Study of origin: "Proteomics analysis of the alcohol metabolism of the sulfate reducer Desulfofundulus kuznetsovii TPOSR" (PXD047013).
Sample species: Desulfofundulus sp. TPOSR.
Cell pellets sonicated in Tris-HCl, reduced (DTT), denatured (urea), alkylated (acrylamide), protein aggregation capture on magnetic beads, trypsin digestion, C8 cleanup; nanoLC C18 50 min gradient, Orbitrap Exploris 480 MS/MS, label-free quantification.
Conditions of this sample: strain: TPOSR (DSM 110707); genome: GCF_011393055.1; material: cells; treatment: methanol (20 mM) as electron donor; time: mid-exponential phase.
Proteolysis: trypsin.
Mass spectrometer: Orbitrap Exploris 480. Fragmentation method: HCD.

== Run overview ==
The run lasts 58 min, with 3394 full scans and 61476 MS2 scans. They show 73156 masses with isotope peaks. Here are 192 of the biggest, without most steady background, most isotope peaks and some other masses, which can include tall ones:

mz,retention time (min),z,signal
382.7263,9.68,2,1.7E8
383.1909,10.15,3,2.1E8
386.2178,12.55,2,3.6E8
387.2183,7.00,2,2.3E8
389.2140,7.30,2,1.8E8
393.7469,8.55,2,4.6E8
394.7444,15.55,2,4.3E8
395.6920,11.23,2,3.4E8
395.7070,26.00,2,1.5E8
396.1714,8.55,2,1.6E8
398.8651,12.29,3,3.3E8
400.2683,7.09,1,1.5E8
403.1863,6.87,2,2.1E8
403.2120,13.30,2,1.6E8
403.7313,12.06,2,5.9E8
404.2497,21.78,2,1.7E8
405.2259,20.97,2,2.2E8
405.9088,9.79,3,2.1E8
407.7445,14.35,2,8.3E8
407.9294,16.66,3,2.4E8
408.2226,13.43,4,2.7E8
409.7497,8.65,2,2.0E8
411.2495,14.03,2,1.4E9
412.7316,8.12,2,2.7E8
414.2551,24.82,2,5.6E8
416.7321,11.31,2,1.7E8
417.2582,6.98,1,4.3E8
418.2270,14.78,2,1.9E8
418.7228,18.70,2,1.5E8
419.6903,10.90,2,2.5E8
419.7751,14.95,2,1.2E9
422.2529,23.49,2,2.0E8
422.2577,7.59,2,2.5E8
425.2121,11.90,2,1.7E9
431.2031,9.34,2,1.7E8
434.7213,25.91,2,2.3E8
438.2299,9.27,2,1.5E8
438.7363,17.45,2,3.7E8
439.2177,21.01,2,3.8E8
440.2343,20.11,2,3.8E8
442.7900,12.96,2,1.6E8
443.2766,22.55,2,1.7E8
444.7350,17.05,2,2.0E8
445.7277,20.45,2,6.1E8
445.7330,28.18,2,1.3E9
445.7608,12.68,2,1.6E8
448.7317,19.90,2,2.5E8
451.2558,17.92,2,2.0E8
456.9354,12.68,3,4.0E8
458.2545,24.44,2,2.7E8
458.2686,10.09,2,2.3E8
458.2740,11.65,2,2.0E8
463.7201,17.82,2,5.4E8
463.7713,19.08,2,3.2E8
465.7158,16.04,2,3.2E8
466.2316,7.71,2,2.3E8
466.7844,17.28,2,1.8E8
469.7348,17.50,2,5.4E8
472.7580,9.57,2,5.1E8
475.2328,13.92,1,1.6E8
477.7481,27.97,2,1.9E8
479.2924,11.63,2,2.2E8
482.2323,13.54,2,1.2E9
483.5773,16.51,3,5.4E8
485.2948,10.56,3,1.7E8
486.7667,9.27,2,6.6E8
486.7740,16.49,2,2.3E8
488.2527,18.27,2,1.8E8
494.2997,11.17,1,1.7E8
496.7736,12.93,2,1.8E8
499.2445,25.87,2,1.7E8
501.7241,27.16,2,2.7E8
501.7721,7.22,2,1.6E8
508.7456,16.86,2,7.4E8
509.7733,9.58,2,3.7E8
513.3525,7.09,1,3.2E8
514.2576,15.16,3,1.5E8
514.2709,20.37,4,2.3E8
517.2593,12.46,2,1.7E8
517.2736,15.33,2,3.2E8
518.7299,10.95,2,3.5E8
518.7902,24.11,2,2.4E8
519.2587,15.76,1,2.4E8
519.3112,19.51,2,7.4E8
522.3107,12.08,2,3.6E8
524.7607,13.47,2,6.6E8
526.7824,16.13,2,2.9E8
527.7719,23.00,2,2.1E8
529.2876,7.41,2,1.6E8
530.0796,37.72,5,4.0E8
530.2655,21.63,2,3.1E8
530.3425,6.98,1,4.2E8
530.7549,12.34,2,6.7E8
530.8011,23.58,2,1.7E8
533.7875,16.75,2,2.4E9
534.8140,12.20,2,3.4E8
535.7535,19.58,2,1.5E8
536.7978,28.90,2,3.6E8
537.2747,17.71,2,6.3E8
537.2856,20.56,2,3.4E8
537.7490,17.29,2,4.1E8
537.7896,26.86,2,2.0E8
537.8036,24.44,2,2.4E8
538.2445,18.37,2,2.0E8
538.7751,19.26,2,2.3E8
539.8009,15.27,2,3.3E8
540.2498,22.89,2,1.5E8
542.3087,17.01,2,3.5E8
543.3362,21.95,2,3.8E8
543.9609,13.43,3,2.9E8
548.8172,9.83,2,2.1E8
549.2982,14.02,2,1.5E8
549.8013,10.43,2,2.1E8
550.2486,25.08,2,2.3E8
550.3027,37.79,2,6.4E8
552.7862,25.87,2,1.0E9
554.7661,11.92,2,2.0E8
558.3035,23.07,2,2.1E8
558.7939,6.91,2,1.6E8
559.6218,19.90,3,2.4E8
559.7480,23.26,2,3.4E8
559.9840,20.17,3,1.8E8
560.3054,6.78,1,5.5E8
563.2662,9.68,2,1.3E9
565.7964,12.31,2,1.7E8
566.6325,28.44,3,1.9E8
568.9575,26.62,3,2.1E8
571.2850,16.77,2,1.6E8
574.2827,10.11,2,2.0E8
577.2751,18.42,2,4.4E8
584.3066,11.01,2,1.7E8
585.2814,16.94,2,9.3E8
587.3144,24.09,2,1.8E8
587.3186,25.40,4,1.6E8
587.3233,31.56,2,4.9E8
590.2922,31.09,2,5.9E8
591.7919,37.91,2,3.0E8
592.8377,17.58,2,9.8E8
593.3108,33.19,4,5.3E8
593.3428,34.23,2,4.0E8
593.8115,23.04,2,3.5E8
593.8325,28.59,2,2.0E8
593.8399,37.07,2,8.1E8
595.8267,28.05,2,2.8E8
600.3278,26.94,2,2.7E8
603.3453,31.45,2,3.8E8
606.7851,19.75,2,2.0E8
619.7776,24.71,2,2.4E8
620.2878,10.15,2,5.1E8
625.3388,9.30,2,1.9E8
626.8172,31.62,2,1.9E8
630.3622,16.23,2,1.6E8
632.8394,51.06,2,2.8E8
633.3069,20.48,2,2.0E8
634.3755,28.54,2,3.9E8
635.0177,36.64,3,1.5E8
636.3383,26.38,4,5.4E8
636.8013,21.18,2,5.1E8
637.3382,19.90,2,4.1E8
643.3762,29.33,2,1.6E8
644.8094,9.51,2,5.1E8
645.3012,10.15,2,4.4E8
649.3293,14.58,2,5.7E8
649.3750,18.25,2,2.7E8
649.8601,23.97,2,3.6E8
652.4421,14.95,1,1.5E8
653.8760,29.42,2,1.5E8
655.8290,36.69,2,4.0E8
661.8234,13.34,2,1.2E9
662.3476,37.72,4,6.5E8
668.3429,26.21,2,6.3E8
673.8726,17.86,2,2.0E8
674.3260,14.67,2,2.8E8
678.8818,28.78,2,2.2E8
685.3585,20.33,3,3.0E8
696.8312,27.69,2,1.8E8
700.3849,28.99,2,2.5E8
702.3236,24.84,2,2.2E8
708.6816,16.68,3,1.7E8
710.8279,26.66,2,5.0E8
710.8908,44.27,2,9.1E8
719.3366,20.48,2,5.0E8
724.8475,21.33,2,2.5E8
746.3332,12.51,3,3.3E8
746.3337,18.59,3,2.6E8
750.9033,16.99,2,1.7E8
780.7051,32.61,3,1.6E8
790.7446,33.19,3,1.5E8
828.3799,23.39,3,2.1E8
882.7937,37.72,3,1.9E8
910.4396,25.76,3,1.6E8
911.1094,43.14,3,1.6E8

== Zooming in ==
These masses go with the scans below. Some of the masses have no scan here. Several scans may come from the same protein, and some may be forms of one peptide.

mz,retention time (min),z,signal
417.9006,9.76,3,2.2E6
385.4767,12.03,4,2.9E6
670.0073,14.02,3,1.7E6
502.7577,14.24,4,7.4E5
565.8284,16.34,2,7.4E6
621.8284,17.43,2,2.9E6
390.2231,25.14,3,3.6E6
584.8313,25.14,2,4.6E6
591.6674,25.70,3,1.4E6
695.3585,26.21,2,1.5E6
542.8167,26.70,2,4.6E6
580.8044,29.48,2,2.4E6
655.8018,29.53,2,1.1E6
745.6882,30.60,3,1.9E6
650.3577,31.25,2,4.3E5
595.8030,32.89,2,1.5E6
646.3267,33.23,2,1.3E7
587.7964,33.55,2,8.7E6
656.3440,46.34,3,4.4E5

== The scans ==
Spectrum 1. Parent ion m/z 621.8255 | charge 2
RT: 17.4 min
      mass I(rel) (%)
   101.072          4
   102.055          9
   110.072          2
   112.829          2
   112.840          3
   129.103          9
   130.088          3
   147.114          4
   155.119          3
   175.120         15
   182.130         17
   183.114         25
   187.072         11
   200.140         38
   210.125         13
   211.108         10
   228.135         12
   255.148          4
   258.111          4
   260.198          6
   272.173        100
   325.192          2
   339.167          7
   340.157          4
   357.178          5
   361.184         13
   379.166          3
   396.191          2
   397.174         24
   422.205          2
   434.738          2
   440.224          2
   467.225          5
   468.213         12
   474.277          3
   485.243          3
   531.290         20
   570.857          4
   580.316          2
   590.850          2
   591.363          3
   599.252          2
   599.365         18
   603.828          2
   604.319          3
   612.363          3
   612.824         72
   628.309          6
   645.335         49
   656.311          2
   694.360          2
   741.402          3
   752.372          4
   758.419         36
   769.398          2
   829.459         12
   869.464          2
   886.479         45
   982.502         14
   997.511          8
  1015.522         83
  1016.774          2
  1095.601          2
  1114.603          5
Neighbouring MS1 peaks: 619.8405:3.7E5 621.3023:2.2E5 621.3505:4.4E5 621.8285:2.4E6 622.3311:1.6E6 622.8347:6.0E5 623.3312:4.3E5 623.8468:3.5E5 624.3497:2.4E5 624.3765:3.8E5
Peaks accounted for:
mz,ion
175.120,y1 +R
361.184,y3 +GE
474.277,y4 +I
531.290,y5 +G
645.335,y6 +N
758.419,y7 +I
829.459,y8 +A
886.479,y9 +G
1015.522,y10 +E
1114.603,y11 +V
228.135,b2 +QV
357.178,b3 +E
485.243,b5 +GA
769.398,b8 +ING
628.309,y6-17
741.402,y7-17
434.738,y9-18^2
997.511,y10-18
210.125,b2-18
211.108,b2-17
339.167,b3-18
340.157,b3-17
396.191,b4-18
397.174,b4-17
467.225,b5-18
468.213,b5-17
580.316,b6-18
694.360,b7-18
752.372,b8-17
101.072,a1
200.140,a2
612.824,parent-18^2
187.072,internal-EG
258.111,internal-EGA
102.055,imm. E
First choice: QVEGAINGIGER [90%]

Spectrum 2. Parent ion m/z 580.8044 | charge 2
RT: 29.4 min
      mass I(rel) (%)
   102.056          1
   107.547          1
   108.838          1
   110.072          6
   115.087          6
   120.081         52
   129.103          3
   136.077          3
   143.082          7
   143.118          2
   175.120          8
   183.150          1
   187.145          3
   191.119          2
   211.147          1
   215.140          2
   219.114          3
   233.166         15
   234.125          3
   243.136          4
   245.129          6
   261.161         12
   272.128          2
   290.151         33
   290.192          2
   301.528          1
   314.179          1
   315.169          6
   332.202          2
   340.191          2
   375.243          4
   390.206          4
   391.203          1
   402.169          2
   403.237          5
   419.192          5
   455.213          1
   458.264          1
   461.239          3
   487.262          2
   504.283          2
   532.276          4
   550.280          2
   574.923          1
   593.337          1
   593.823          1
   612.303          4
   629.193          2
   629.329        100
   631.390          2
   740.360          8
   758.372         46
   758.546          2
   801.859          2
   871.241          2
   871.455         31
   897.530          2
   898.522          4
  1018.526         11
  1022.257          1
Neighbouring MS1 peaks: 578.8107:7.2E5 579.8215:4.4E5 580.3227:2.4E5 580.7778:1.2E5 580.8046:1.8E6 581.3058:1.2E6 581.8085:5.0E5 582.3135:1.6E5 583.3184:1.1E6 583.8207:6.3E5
Peaks accounted for:
mz,ion
175.120,y1 +R
419.192,y3 +ED
315.169,y5^2 +PL
758.372,y6 +E
1018.526,y8 +FL
143.082,b2 +AA
290.151,b3 +F
403.237,b4 +L
532.276,b5 +E
629.329,b6 +P
871.455,b8 +LE
402.169,y3-17
612.303,y5-17
740.360,y6-18
115.087,a2
375.243,a4
504.283,a5
183.150,internal-PL-28
191.119,internal-AF-28
211.147,internal-PL
215.140,internal-LE-28
219.114,internal-AF
233.166,internal-FL-28
243.136,internal-LE
261.161,internal-FL
332.202,internal-AFL
340.191,internal-LEP
390.206,internal-FLE
455.213,internal-PLED
461.239,internal-AFLE
487.262,internal-FLEP
102.056,imm. E
120.081,imm. F
First choice: AAFLEPLEDR [99%]

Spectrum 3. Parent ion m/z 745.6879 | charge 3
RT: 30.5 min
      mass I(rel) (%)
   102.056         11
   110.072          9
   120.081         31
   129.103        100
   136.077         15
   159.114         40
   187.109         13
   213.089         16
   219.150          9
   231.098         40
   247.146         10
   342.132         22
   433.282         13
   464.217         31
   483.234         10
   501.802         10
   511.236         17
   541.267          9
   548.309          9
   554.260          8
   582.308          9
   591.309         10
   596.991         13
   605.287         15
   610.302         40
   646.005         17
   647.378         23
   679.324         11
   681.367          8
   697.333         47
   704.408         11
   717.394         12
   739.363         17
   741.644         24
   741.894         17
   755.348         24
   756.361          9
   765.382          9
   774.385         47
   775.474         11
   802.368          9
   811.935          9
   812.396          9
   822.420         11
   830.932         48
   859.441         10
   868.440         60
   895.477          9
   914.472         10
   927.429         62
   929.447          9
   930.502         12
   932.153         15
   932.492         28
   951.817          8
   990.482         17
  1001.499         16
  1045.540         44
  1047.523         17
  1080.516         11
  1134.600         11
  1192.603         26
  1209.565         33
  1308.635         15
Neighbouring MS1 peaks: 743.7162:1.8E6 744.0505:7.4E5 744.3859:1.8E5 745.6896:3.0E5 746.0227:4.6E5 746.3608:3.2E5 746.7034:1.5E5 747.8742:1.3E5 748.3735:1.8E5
Peaks accounted for:
mz,ion
231.098,y2 +PD
554.260,y5 +HVS
927.429,y8 +PEF
464.217,y8^2
247.146,b2 +VF
755.348,b6
868.440,b7 +L
1080.516,b9 +PD
1209.565,b10 +E
605.287,b10^2
1308.635,b11 +V
213.089,y2-18
219.150,a2
342.132,internal-PDE
511.236,internal-PEFH
610.302,internal-PEFHV
697.333,internal-PEFHVS
102.056,imm. E
110.072,imm. H
120.081,imm. F
First choice: VFQQHDLPDEVPEFHVSPD [90%]

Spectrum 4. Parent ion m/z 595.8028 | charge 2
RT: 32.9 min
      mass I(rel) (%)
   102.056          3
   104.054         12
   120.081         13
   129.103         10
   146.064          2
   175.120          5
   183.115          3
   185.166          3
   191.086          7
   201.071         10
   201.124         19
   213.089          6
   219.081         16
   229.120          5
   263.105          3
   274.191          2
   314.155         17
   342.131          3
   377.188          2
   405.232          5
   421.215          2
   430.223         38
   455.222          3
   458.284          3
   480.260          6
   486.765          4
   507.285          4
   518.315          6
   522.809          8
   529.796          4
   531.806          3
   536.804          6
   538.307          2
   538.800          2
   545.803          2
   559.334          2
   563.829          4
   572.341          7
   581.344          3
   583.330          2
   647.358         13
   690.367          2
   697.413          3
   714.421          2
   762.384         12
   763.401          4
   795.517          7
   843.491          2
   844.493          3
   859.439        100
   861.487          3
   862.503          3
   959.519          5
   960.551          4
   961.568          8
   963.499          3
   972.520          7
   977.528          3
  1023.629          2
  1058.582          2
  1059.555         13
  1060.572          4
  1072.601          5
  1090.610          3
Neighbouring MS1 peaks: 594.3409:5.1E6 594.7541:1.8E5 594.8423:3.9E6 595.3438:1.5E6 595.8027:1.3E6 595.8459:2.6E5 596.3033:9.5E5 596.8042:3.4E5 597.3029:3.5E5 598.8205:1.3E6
Peaks accounted for:
mz,ion
175.120,y1 +R
274.191,y2 +V
405.232,y3 +M
518.315,y4 +L
647.358,y5 +E
762.384,y6 +D
859.439,y7 +P
430.223,y7^2
972.520,y8 +L
486.765,y8^2
1059.555,y9 +S
219.081,b2 +MS
421.215,y7-18^2
201.071,b2-18
314.155,b3-18
191.086,a2
183.115,internal-SL-18
201.124,internal-SL
213.089,internal-PD
342.131,internal-PDE
102.056,imm. E
104.054,imm. M
First choice: MSLPDELMVR [99%]

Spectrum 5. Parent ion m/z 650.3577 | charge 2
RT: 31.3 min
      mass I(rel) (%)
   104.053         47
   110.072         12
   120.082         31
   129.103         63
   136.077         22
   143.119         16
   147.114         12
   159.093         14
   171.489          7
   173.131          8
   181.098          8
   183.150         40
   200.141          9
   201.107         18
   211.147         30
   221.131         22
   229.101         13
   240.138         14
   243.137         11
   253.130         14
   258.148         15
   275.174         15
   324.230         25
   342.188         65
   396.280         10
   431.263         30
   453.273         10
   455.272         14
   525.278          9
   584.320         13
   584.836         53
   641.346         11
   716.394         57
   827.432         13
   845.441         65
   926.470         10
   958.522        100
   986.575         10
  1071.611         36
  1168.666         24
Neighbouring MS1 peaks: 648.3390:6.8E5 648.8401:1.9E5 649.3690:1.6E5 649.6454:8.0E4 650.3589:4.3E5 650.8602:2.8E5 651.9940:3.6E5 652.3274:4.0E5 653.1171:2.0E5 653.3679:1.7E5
Peaks accounted for:
mz,ion
147.114,y1 +K
275.174,y2 +Q
431.263,y4 +GV
716.394,y7 +GLD
845.441,y8 +E
958.522,y9 +L
1071.611,y10 +I
1168.666,y11 +P
584.836,y11^2
229.101,b2 +MP
342.188,b3 +I
455.272,b4 +L
584.320,b5 +E
926.470,b9
129.103,y1-18
258.148,y2-17
827.432,y8-18
201.107,a2
641.346,parent-18^2
183.150,internal-PI-28
211.147,internal-PI
243.137,internal-LE
324.230,internal-PIL
453.273,internal-PILE
104.053,imm. M
First choice: MPILEGLDGVQK [99%]

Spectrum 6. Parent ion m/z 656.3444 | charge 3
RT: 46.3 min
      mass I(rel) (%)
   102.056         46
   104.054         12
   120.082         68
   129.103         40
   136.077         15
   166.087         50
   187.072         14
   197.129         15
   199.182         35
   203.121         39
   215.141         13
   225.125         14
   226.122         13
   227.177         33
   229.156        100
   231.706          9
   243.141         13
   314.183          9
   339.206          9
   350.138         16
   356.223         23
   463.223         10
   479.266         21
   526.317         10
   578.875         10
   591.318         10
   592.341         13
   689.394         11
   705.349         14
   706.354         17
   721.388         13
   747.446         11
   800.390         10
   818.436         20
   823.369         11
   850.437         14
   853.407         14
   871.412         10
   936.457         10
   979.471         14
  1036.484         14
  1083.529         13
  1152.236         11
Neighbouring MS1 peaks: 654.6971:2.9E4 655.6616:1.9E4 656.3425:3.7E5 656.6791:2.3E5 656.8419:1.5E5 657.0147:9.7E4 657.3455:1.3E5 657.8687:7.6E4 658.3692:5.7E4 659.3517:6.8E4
Peaks accounted for:
mz,ion
166.087,y1 +F
479.266,y4 +NKA
592.341,y5 +L
721.388,y6 +E
850.437,y7 +E
979.471,y8 +E
1036.484,y9 +G
227.177,b2 +LL
356.223,b3 +E
526.317,b5 +LG
689.394,b6 +Y
818.436,b7 +E
199.182,a2
187.072,internal-GE
314.183,internal-NKA
350.138,internal-GYE
463.223,internal-ELGY
102.056,imm. E
120.082,imm. F
136.077,imm. Y
First choice: LLELGYELGEEELNKAF [99%]

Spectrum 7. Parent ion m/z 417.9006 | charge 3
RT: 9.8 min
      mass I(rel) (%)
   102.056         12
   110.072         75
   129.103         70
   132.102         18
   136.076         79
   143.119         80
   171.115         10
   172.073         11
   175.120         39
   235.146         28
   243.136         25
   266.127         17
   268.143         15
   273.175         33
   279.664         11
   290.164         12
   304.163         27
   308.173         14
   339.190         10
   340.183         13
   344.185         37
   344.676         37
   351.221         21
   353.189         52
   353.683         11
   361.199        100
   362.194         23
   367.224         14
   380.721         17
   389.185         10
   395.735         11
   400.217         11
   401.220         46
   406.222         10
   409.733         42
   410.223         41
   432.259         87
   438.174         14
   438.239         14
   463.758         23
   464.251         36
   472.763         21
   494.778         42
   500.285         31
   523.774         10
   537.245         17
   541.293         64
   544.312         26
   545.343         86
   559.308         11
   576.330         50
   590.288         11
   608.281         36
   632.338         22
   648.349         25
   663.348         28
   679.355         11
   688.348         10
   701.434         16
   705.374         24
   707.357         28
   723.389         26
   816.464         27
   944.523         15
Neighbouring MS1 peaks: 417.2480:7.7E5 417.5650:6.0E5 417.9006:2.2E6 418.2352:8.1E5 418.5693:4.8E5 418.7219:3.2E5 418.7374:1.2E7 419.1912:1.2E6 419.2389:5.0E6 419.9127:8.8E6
Peaks accounted for:
mz,ion
175.120,y1 +R
304.163,y2 +E
432.259,y3 +K
545.343,y4 +L
273.175,y4^2
701.434,y6 +GV
351.221,y6^2
816.464,y7 +D
944.523,y8 +Q
472.763,y8^2
541.293,y9^2 +H
361.199,y9^3
171.115,b2 +GI
308.173,b3 +H
608.281,b6 +QDG
707.357,b7 +V
400.217,y7-17^2
463.758,y8-18^2
464.251,y8-17^2
290.164,b3-18
143.119,a2
679.355,a7
266.127,internal-HQ
438.174,internal-HQDG
102.056,imm. E
110.072,imm. H
First choice: GIHQDGVLKER [99%]

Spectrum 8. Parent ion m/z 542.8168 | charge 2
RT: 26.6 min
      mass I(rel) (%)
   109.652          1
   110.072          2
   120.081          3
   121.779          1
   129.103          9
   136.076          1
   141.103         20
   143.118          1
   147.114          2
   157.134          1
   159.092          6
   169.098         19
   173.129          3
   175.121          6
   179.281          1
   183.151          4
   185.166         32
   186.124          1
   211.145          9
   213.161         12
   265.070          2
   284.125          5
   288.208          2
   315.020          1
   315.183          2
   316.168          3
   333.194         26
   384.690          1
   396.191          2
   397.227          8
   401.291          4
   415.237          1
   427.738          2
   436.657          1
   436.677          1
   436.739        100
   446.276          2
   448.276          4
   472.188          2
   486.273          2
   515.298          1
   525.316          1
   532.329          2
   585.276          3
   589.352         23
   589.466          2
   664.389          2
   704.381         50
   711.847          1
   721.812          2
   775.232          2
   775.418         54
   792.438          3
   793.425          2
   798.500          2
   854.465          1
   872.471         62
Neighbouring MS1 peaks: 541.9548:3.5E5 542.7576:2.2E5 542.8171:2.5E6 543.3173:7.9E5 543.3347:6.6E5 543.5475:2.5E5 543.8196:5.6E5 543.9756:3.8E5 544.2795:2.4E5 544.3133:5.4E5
Peaks accounted for:
mz,ion
175.121,y1 +R
288.208,y2 +I
401.291,y3 +I
532.329,y4 +M
589.352,y5 +G
704.381,y6 +D
775.418,y7 +A
872.471,y8 +P
436.739,y8^2
486.273,y9^2 +V
213.161,b2 +LV
515.298,y4-17
854.465,y8-18
427.738,y8-18^2
185.166,a2
141.103,internal-PA-28
169.098,internal-PA
284.125,internal-PAD
415.237,internal-GMII
472.188,internal-PADGM
585.276,internal-PADGMI
First choice: LVPADGMIIR [99%]

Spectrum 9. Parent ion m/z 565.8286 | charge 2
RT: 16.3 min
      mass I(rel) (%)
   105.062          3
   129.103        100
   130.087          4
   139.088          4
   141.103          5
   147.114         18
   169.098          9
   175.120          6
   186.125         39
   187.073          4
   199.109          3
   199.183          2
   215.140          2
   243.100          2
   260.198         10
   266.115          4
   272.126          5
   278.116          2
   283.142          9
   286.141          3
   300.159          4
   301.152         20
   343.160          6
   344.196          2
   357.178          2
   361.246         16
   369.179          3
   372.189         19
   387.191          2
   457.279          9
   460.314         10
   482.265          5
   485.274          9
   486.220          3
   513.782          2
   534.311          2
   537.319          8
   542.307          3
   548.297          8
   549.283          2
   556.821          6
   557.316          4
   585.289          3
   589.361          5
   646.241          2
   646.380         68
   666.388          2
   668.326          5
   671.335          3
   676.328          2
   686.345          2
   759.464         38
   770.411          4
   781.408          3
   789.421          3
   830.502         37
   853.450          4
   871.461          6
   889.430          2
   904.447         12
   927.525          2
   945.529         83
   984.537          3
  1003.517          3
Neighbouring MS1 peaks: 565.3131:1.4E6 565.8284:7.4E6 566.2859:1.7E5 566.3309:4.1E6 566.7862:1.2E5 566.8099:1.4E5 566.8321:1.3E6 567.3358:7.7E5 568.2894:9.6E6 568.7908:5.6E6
Peaks accounted for:
mz,ion
147.114,y1 +K
260.198,y2 +L
361.246,y3 +T
460.314,y4 +V
589.361,y5 +E
646.380,y6 +G
759.464,y7 +I
830.502,y8 +A
945.529,y9 +D
537.319,y10^2 +K
186.125,b2 +GK
301.152,b3 +D
372.189,b4 +A
485.274,b5 +I
671.335,b7 +GE
770.411,b8 +V
871.461,b9 +T
984.537,b10 +L
129.103,y1-18
130.087,y1-17
927.525,y9-18
169.098,b2-17
283.142,b3-18
853.450,b9-18
344.196,a4
457.279,a5
556.821,parent-18^2
557.316,parent-17^2
187.073,internal-DA
215.140,internal-TL
286.141,internal-GEV
300.159,internal-DAI
357.178,internal-DAIG
387.191,internal-GEVT
First choice: GKDAIGEVTLK [99%]

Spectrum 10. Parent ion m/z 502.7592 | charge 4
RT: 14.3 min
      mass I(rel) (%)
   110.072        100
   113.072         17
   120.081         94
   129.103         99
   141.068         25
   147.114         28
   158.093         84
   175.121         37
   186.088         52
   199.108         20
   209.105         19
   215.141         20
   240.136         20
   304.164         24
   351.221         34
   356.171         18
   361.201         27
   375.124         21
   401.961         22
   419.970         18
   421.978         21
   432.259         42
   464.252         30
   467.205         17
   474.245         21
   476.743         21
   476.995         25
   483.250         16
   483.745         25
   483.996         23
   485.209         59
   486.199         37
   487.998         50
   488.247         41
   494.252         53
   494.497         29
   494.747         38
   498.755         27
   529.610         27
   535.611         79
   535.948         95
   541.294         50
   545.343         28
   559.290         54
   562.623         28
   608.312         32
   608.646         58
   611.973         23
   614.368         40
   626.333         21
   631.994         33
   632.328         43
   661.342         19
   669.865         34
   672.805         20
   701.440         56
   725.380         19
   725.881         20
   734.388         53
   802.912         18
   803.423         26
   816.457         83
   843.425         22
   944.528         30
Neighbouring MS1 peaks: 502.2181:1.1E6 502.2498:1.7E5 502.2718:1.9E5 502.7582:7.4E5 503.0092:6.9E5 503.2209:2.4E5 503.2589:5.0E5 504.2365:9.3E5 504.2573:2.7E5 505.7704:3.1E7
Relative to scan 7, the neutral mass is about 756.33 Da heavier. The peaks in common include scan 7's y3, y4, y6, y6^2, y7, y8, y9^2 and y9^3.
Peaks accounted for:
mz,ion
175.121,y1 +R
304.164,y2 +E
432.259,y3 +K
545.343,y4 +L
701.440,y6 +GV
351.221,y6^2
816.457,y7 +D
944.528,y8 +Q
541.294,y9^2 +H
361.201,y9^3
626.333,y11^2 +GI
669.865,y12^2 +S
734.388,y13^2 +E
802.912,y14^2 +H
535.611,y14^3
559.290,y15^3 +A
608.312,y16^3 +F
631.994,y17^3 +A
474.245,y17^4
186.088,b2 +NA
611.973,b17^3
464.252,y8-17^2
661.342,y12-17^2
725.380,y13-18^2
725.881,y13-17^2
158.093,a2
209.105,internal-AH
356.171,internal-FAH
110.072,imm. H
120.081,imm. F
535.948,y14^3 iso1
608.646,y16^3 iso1
632.328,y17^3 iso1
First choice: NAFAHESGIHQDGVLKER [99%]

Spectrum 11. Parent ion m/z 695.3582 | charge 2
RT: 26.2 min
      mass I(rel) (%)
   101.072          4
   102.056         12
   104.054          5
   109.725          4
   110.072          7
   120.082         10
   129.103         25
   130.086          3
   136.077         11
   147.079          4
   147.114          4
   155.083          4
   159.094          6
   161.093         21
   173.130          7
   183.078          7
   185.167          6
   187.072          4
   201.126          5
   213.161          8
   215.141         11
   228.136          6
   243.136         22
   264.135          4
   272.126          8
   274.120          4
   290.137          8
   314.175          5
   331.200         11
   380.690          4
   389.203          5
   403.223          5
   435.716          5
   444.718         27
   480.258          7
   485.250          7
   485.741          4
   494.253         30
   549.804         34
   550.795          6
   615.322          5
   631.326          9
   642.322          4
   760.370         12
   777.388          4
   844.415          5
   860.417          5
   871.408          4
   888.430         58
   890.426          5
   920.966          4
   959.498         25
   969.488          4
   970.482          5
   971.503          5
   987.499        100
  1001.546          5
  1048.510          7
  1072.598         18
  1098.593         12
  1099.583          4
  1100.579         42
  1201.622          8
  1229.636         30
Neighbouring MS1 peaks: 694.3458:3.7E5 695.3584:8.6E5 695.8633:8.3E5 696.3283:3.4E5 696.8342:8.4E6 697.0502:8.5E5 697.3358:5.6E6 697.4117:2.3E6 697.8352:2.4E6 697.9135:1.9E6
Peaks accounted for:
mz,ion
161.093,y2 +AA
290.137,y3 +E
403.223,y4 +I
631.326,b5
760.370,b6 +E
380.690,b6^2
888.430,b7 +Q
444.718,b7^2
987.499,b8 +V
494.253,b8^2
1100.579,b9 +I
550.795,b9^2
1229.636,b10 +E
615.322,b10^2
272.126,y3-18
871.408,b7-17
435.716,b7-18^2
969.488,b8-18
485.741,b8-17^2
642.322,b11-17^2
959.498,a8
185.167,internal-VI-28
213.161,internal-VI
215.141,internal-IE-28
228.136,internal-QV
243.136,internal-IE
314.175,internal-IEA
101.072,imm. Q
102.056,imm. E
104.054,imm. M
First choice: LRMTEEQVIEAA [60%]; or LRMETEQVIEAA [35%]

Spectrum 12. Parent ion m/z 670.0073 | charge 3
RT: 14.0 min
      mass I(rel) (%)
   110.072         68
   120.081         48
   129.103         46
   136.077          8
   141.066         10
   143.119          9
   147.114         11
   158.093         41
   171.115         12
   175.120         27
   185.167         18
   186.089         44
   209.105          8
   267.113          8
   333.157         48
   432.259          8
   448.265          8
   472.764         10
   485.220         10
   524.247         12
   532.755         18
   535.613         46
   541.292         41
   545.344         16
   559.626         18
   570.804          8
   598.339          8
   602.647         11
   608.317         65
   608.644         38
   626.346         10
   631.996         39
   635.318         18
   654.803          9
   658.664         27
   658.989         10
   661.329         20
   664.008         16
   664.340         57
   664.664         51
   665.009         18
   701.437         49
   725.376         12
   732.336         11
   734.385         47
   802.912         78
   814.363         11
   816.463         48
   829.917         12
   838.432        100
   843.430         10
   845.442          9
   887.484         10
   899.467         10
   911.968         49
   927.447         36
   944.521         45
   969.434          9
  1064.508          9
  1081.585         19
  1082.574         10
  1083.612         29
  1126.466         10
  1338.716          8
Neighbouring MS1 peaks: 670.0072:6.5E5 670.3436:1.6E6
Same neutral mass as scan 10, in a different charge state and at about the same time. Recurring here: scan 10's y7, y8, y9^2, y11^2, y13^2, y14^2, y16^3 and y17^3.
Peaks accounted for:
mz,ion
175.120,y1 +R
432.259,y3 +KE
545.344,y4 +L
701.437,y6 +GV
816.463,y7 +D
944.521,y8 +Q
472.764,y8^2
1081.585,y9 +H
541.292,y9^2
626.346,y11^2 +GI
1338.716,y12 +S
734.385,y13^2 +E
802.912,y14^2 +H
838.432,y15^2 +A
911.968,y16^2 +F
608.317,y16^3
631.996,y17^3 +A
186.089,b2 +NA
333.157,b3 +F
814.363,b8
927.447,b9 +I
1064.508,b10 +H
532.755,b10^2
732.336,b14^2
725.376,y13-18^2
829.917,y15-17^2
158.093,a2
664.008,parent-18^3
664.340,parent-17^3
143.119,internal-GI-28
171.115,internal-GI
209.105,internal-AH
485.220,internal-FAHE
110.072,imm. H
120.081,imm. F
First choice: NAFAHESGIHQDGVLKER [99%]

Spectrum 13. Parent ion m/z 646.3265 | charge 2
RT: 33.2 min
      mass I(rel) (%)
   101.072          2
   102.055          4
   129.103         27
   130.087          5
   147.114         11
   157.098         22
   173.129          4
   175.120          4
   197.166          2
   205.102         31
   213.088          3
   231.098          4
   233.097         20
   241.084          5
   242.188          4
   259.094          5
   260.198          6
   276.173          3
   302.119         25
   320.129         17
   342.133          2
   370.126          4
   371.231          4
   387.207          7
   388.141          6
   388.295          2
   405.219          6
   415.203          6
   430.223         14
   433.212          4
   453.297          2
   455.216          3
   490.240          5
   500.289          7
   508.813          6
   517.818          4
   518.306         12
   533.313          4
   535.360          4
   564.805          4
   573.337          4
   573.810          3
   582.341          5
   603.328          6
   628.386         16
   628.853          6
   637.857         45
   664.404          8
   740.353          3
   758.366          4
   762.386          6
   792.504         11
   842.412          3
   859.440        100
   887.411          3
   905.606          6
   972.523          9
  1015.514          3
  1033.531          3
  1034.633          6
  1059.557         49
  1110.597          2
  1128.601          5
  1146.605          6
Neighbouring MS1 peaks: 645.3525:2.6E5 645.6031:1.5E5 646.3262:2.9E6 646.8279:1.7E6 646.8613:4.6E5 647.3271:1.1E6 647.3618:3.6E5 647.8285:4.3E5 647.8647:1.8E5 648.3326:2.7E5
Relative to scan 4, this peptide measures about 101.05 Da heavier. The peaks in common include that scan's y1, y6, y7, y7^2, y8 and y9. Shifted by that mass: scan 4's b2 to 320.129 (b3 here).
Peaks accounted for:
mz,ion
175.120,y1 +R
762.386,y6
859.440,y7 +P
430.223,y7^2
972.523,y8 +L
1059.557,y9 +S
233.097,b2 +TM
320.129,b3 +S
433.212,b4 +L
842.412,y7-17
302.119,b3-18
415.203,b4-18
205.102,a2
405.219,a4
213.088,internal-PD
342.133,internal-PDE
455.216,internal-LPDE
102.055,imm. E
First choice: TMSLPDELMVR [99%]

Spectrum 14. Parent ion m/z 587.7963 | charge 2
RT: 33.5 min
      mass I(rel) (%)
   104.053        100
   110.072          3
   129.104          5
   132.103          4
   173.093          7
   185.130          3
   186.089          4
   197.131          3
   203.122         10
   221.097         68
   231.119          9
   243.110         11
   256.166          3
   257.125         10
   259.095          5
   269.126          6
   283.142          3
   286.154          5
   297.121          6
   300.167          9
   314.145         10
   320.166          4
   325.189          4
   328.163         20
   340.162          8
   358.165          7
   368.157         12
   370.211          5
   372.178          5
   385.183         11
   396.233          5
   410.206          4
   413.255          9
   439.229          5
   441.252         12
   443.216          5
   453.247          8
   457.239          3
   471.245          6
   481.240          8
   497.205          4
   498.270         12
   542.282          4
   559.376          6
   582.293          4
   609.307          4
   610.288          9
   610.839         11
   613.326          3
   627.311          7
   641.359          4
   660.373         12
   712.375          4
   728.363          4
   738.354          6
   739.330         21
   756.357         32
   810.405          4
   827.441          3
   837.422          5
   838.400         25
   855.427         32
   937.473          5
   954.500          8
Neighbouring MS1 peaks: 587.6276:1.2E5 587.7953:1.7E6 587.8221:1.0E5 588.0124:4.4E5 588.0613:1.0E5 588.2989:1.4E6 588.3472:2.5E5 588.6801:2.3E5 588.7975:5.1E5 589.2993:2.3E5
Peaks accounted for:
mz,ion
221.097,y2 +MA
320.166,y3 +V
243.110,b3 +AGN
314.145,b4 +A
385.183,b5 +A
498.270,b6 +L
627.311,b7 +E
756.357,b8 +E
855.427,b9 +V
954.500,b10 +V
297.121,b4-17
368.157,b5-17
481.240,b6-17
609.307,b7-18
610.288,b7-17
738.354,b8-18
739.330,b8-17
837.422,b9-18
838.400,b9-17
937.473,b10-17
286.154,a4
728.363,a8
185.130,internal-AL
186.089,internal-NA
203.122,internal-VM-28
231.119,internal-VM
256.166,internal-AAL
257.125,internal-NAA
259.095,internal-EE
358.165,internal-EEV
370.211,internal-NAAL
372.178,internal-LEE
443.216,internal-ALEE
471.245,internal-LEEV
104.053,imm. M
First choice: AGNAALEEVVMA [50%]; or AGNAAIEEVVMA [50%]

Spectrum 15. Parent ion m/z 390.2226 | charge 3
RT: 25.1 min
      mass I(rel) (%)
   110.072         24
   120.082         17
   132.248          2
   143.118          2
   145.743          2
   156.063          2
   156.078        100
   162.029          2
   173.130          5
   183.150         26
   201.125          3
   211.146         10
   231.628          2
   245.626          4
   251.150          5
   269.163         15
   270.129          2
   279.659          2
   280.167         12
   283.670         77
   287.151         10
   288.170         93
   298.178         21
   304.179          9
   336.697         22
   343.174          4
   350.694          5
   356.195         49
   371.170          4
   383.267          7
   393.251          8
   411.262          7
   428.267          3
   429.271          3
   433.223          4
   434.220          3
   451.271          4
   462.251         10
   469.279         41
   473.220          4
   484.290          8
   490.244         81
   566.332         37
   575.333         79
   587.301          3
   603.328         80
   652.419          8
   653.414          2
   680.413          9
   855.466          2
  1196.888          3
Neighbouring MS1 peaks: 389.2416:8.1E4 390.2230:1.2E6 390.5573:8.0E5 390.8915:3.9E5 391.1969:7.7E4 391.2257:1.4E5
Peaks accounted for:
mz,ion
156.078,y1 +H
269.163,y2 +I
356.195,y3 +S
469.279,y4 +I
566.332,y5 +P
283.670,y5^2
304.179,b2 +FR
433.223,b3 +E
490.244,b4 +G
245.626,b4^2
603.328,b5 +L
350.694,b6^2 +P
251.150,y2-18
451.271,y4-18
287.151,b2-17
473.220,b4-17
462.251,a4
575.333,a5
173.130,internal-IS-28
183.150,internal-LP-28
201.125,internal-IS
211.146,internal-LP
280.167,internal-PIS-18
298.178,internal-PIS
343.174,internal-REG
411.262,internal-LPIS
110.072,imm. H
120.082,imm. F
First choice: FREGLPISIH [99%]

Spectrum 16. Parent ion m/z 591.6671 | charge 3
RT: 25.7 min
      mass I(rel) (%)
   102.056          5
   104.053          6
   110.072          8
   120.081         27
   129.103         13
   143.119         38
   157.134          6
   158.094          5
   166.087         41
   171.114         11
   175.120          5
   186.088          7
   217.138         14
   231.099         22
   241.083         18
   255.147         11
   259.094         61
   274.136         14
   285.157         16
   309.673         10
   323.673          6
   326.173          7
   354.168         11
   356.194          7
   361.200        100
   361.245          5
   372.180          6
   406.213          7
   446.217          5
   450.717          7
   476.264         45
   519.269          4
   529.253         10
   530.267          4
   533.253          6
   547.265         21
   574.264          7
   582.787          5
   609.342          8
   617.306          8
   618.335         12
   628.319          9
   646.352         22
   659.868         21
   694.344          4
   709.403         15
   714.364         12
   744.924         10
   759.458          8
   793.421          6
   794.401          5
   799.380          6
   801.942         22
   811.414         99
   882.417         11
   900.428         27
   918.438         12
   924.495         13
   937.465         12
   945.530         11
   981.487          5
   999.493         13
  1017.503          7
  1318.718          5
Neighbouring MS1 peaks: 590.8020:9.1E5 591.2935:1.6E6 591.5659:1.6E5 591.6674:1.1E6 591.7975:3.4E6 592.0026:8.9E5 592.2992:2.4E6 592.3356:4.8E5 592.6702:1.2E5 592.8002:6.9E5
Compared with scan 9, the neutral mass is about 642.34 Da heavier. Shared peaks include that scan's y3, y7 and y9.
Peaks accounted for:
mz,ion
361.245,y3 +TLK
759.458,y7
945.530,y9 +DA
609.342,y12^2 +SGK
1318.718,y13 +T
659.868,y13^2
709.403,y14^2 +V
744.924,y15^2 +A
801.942,y16^2 +N
171.114,b2 +GI
285.157,b3 +N
356.194,b4 +A
129.103,y1-18
793.421,y16-17^2
143.119,a2
102.056,imm. E
First choice: GINAVTSGKDAIGEVTLK [90%]

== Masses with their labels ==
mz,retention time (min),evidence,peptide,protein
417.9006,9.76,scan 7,GIHQDGVLKER,leuA
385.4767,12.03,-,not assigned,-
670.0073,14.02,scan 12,NAFAHESGIHQDGVLKER,leuA
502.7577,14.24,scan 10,NAFAHESGIHQDGVLKER,leuA
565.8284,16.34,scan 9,GKDAIGEVTLK,leuA
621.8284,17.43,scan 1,QVEGAINGIGER,leuA
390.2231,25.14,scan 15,FREGLPISIH,tyrS
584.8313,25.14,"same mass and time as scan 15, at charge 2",FREGLPISIH,tyrS
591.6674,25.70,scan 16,GINAVTSGKDAIGEVTLK,leuA
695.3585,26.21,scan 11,LRMTEEQVIEAA (uncertain),"leuA, if the peptide is right"
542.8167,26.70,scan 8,LVPADGMIIR,tyrS
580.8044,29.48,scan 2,AAFLEPLEDR,a variant or close relative of 4Fe-4S dicluster domain-containing protein (A0A6N7ISM0)
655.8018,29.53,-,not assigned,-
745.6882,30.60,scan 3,VFQQHDLPDEVPEFHVSPD,tyrS
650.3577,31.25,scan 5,MPILEGLDGVQK,tyrS
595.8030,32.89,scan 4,MSLPDELMVR,tyrS
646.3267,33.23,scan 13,TMSLPDELMVR,tyrS
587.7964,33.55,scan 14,AGNAALEEVVMA (I or L uncertain),leuA
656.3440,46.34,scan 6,LLELGYELGEEELNKAF,leuA

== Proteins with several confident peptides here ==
- Scans 1, 6, 7, 9, 10, 12, 14 and 16: 7 peptides of 2-isopropylmalate synthase (leuA, A0A1M6E579, Desulfofundulus thermosubterraneus). These scans cover residues 224-247, 291-308, 341-357 and 449-466 of its 514 residues. Scan 11 may belong here too.
- Scans 3, 4, 5, 8, 13 and 15: 6 peptides of Tyrosine--tRNA ligase (tyrS, A0A1M6F513, Desulfofundulus thermosubterraneus). These scans cover residues 160-169, 219-230, 252-262, 320-338 and 386-395 of its 408 residues.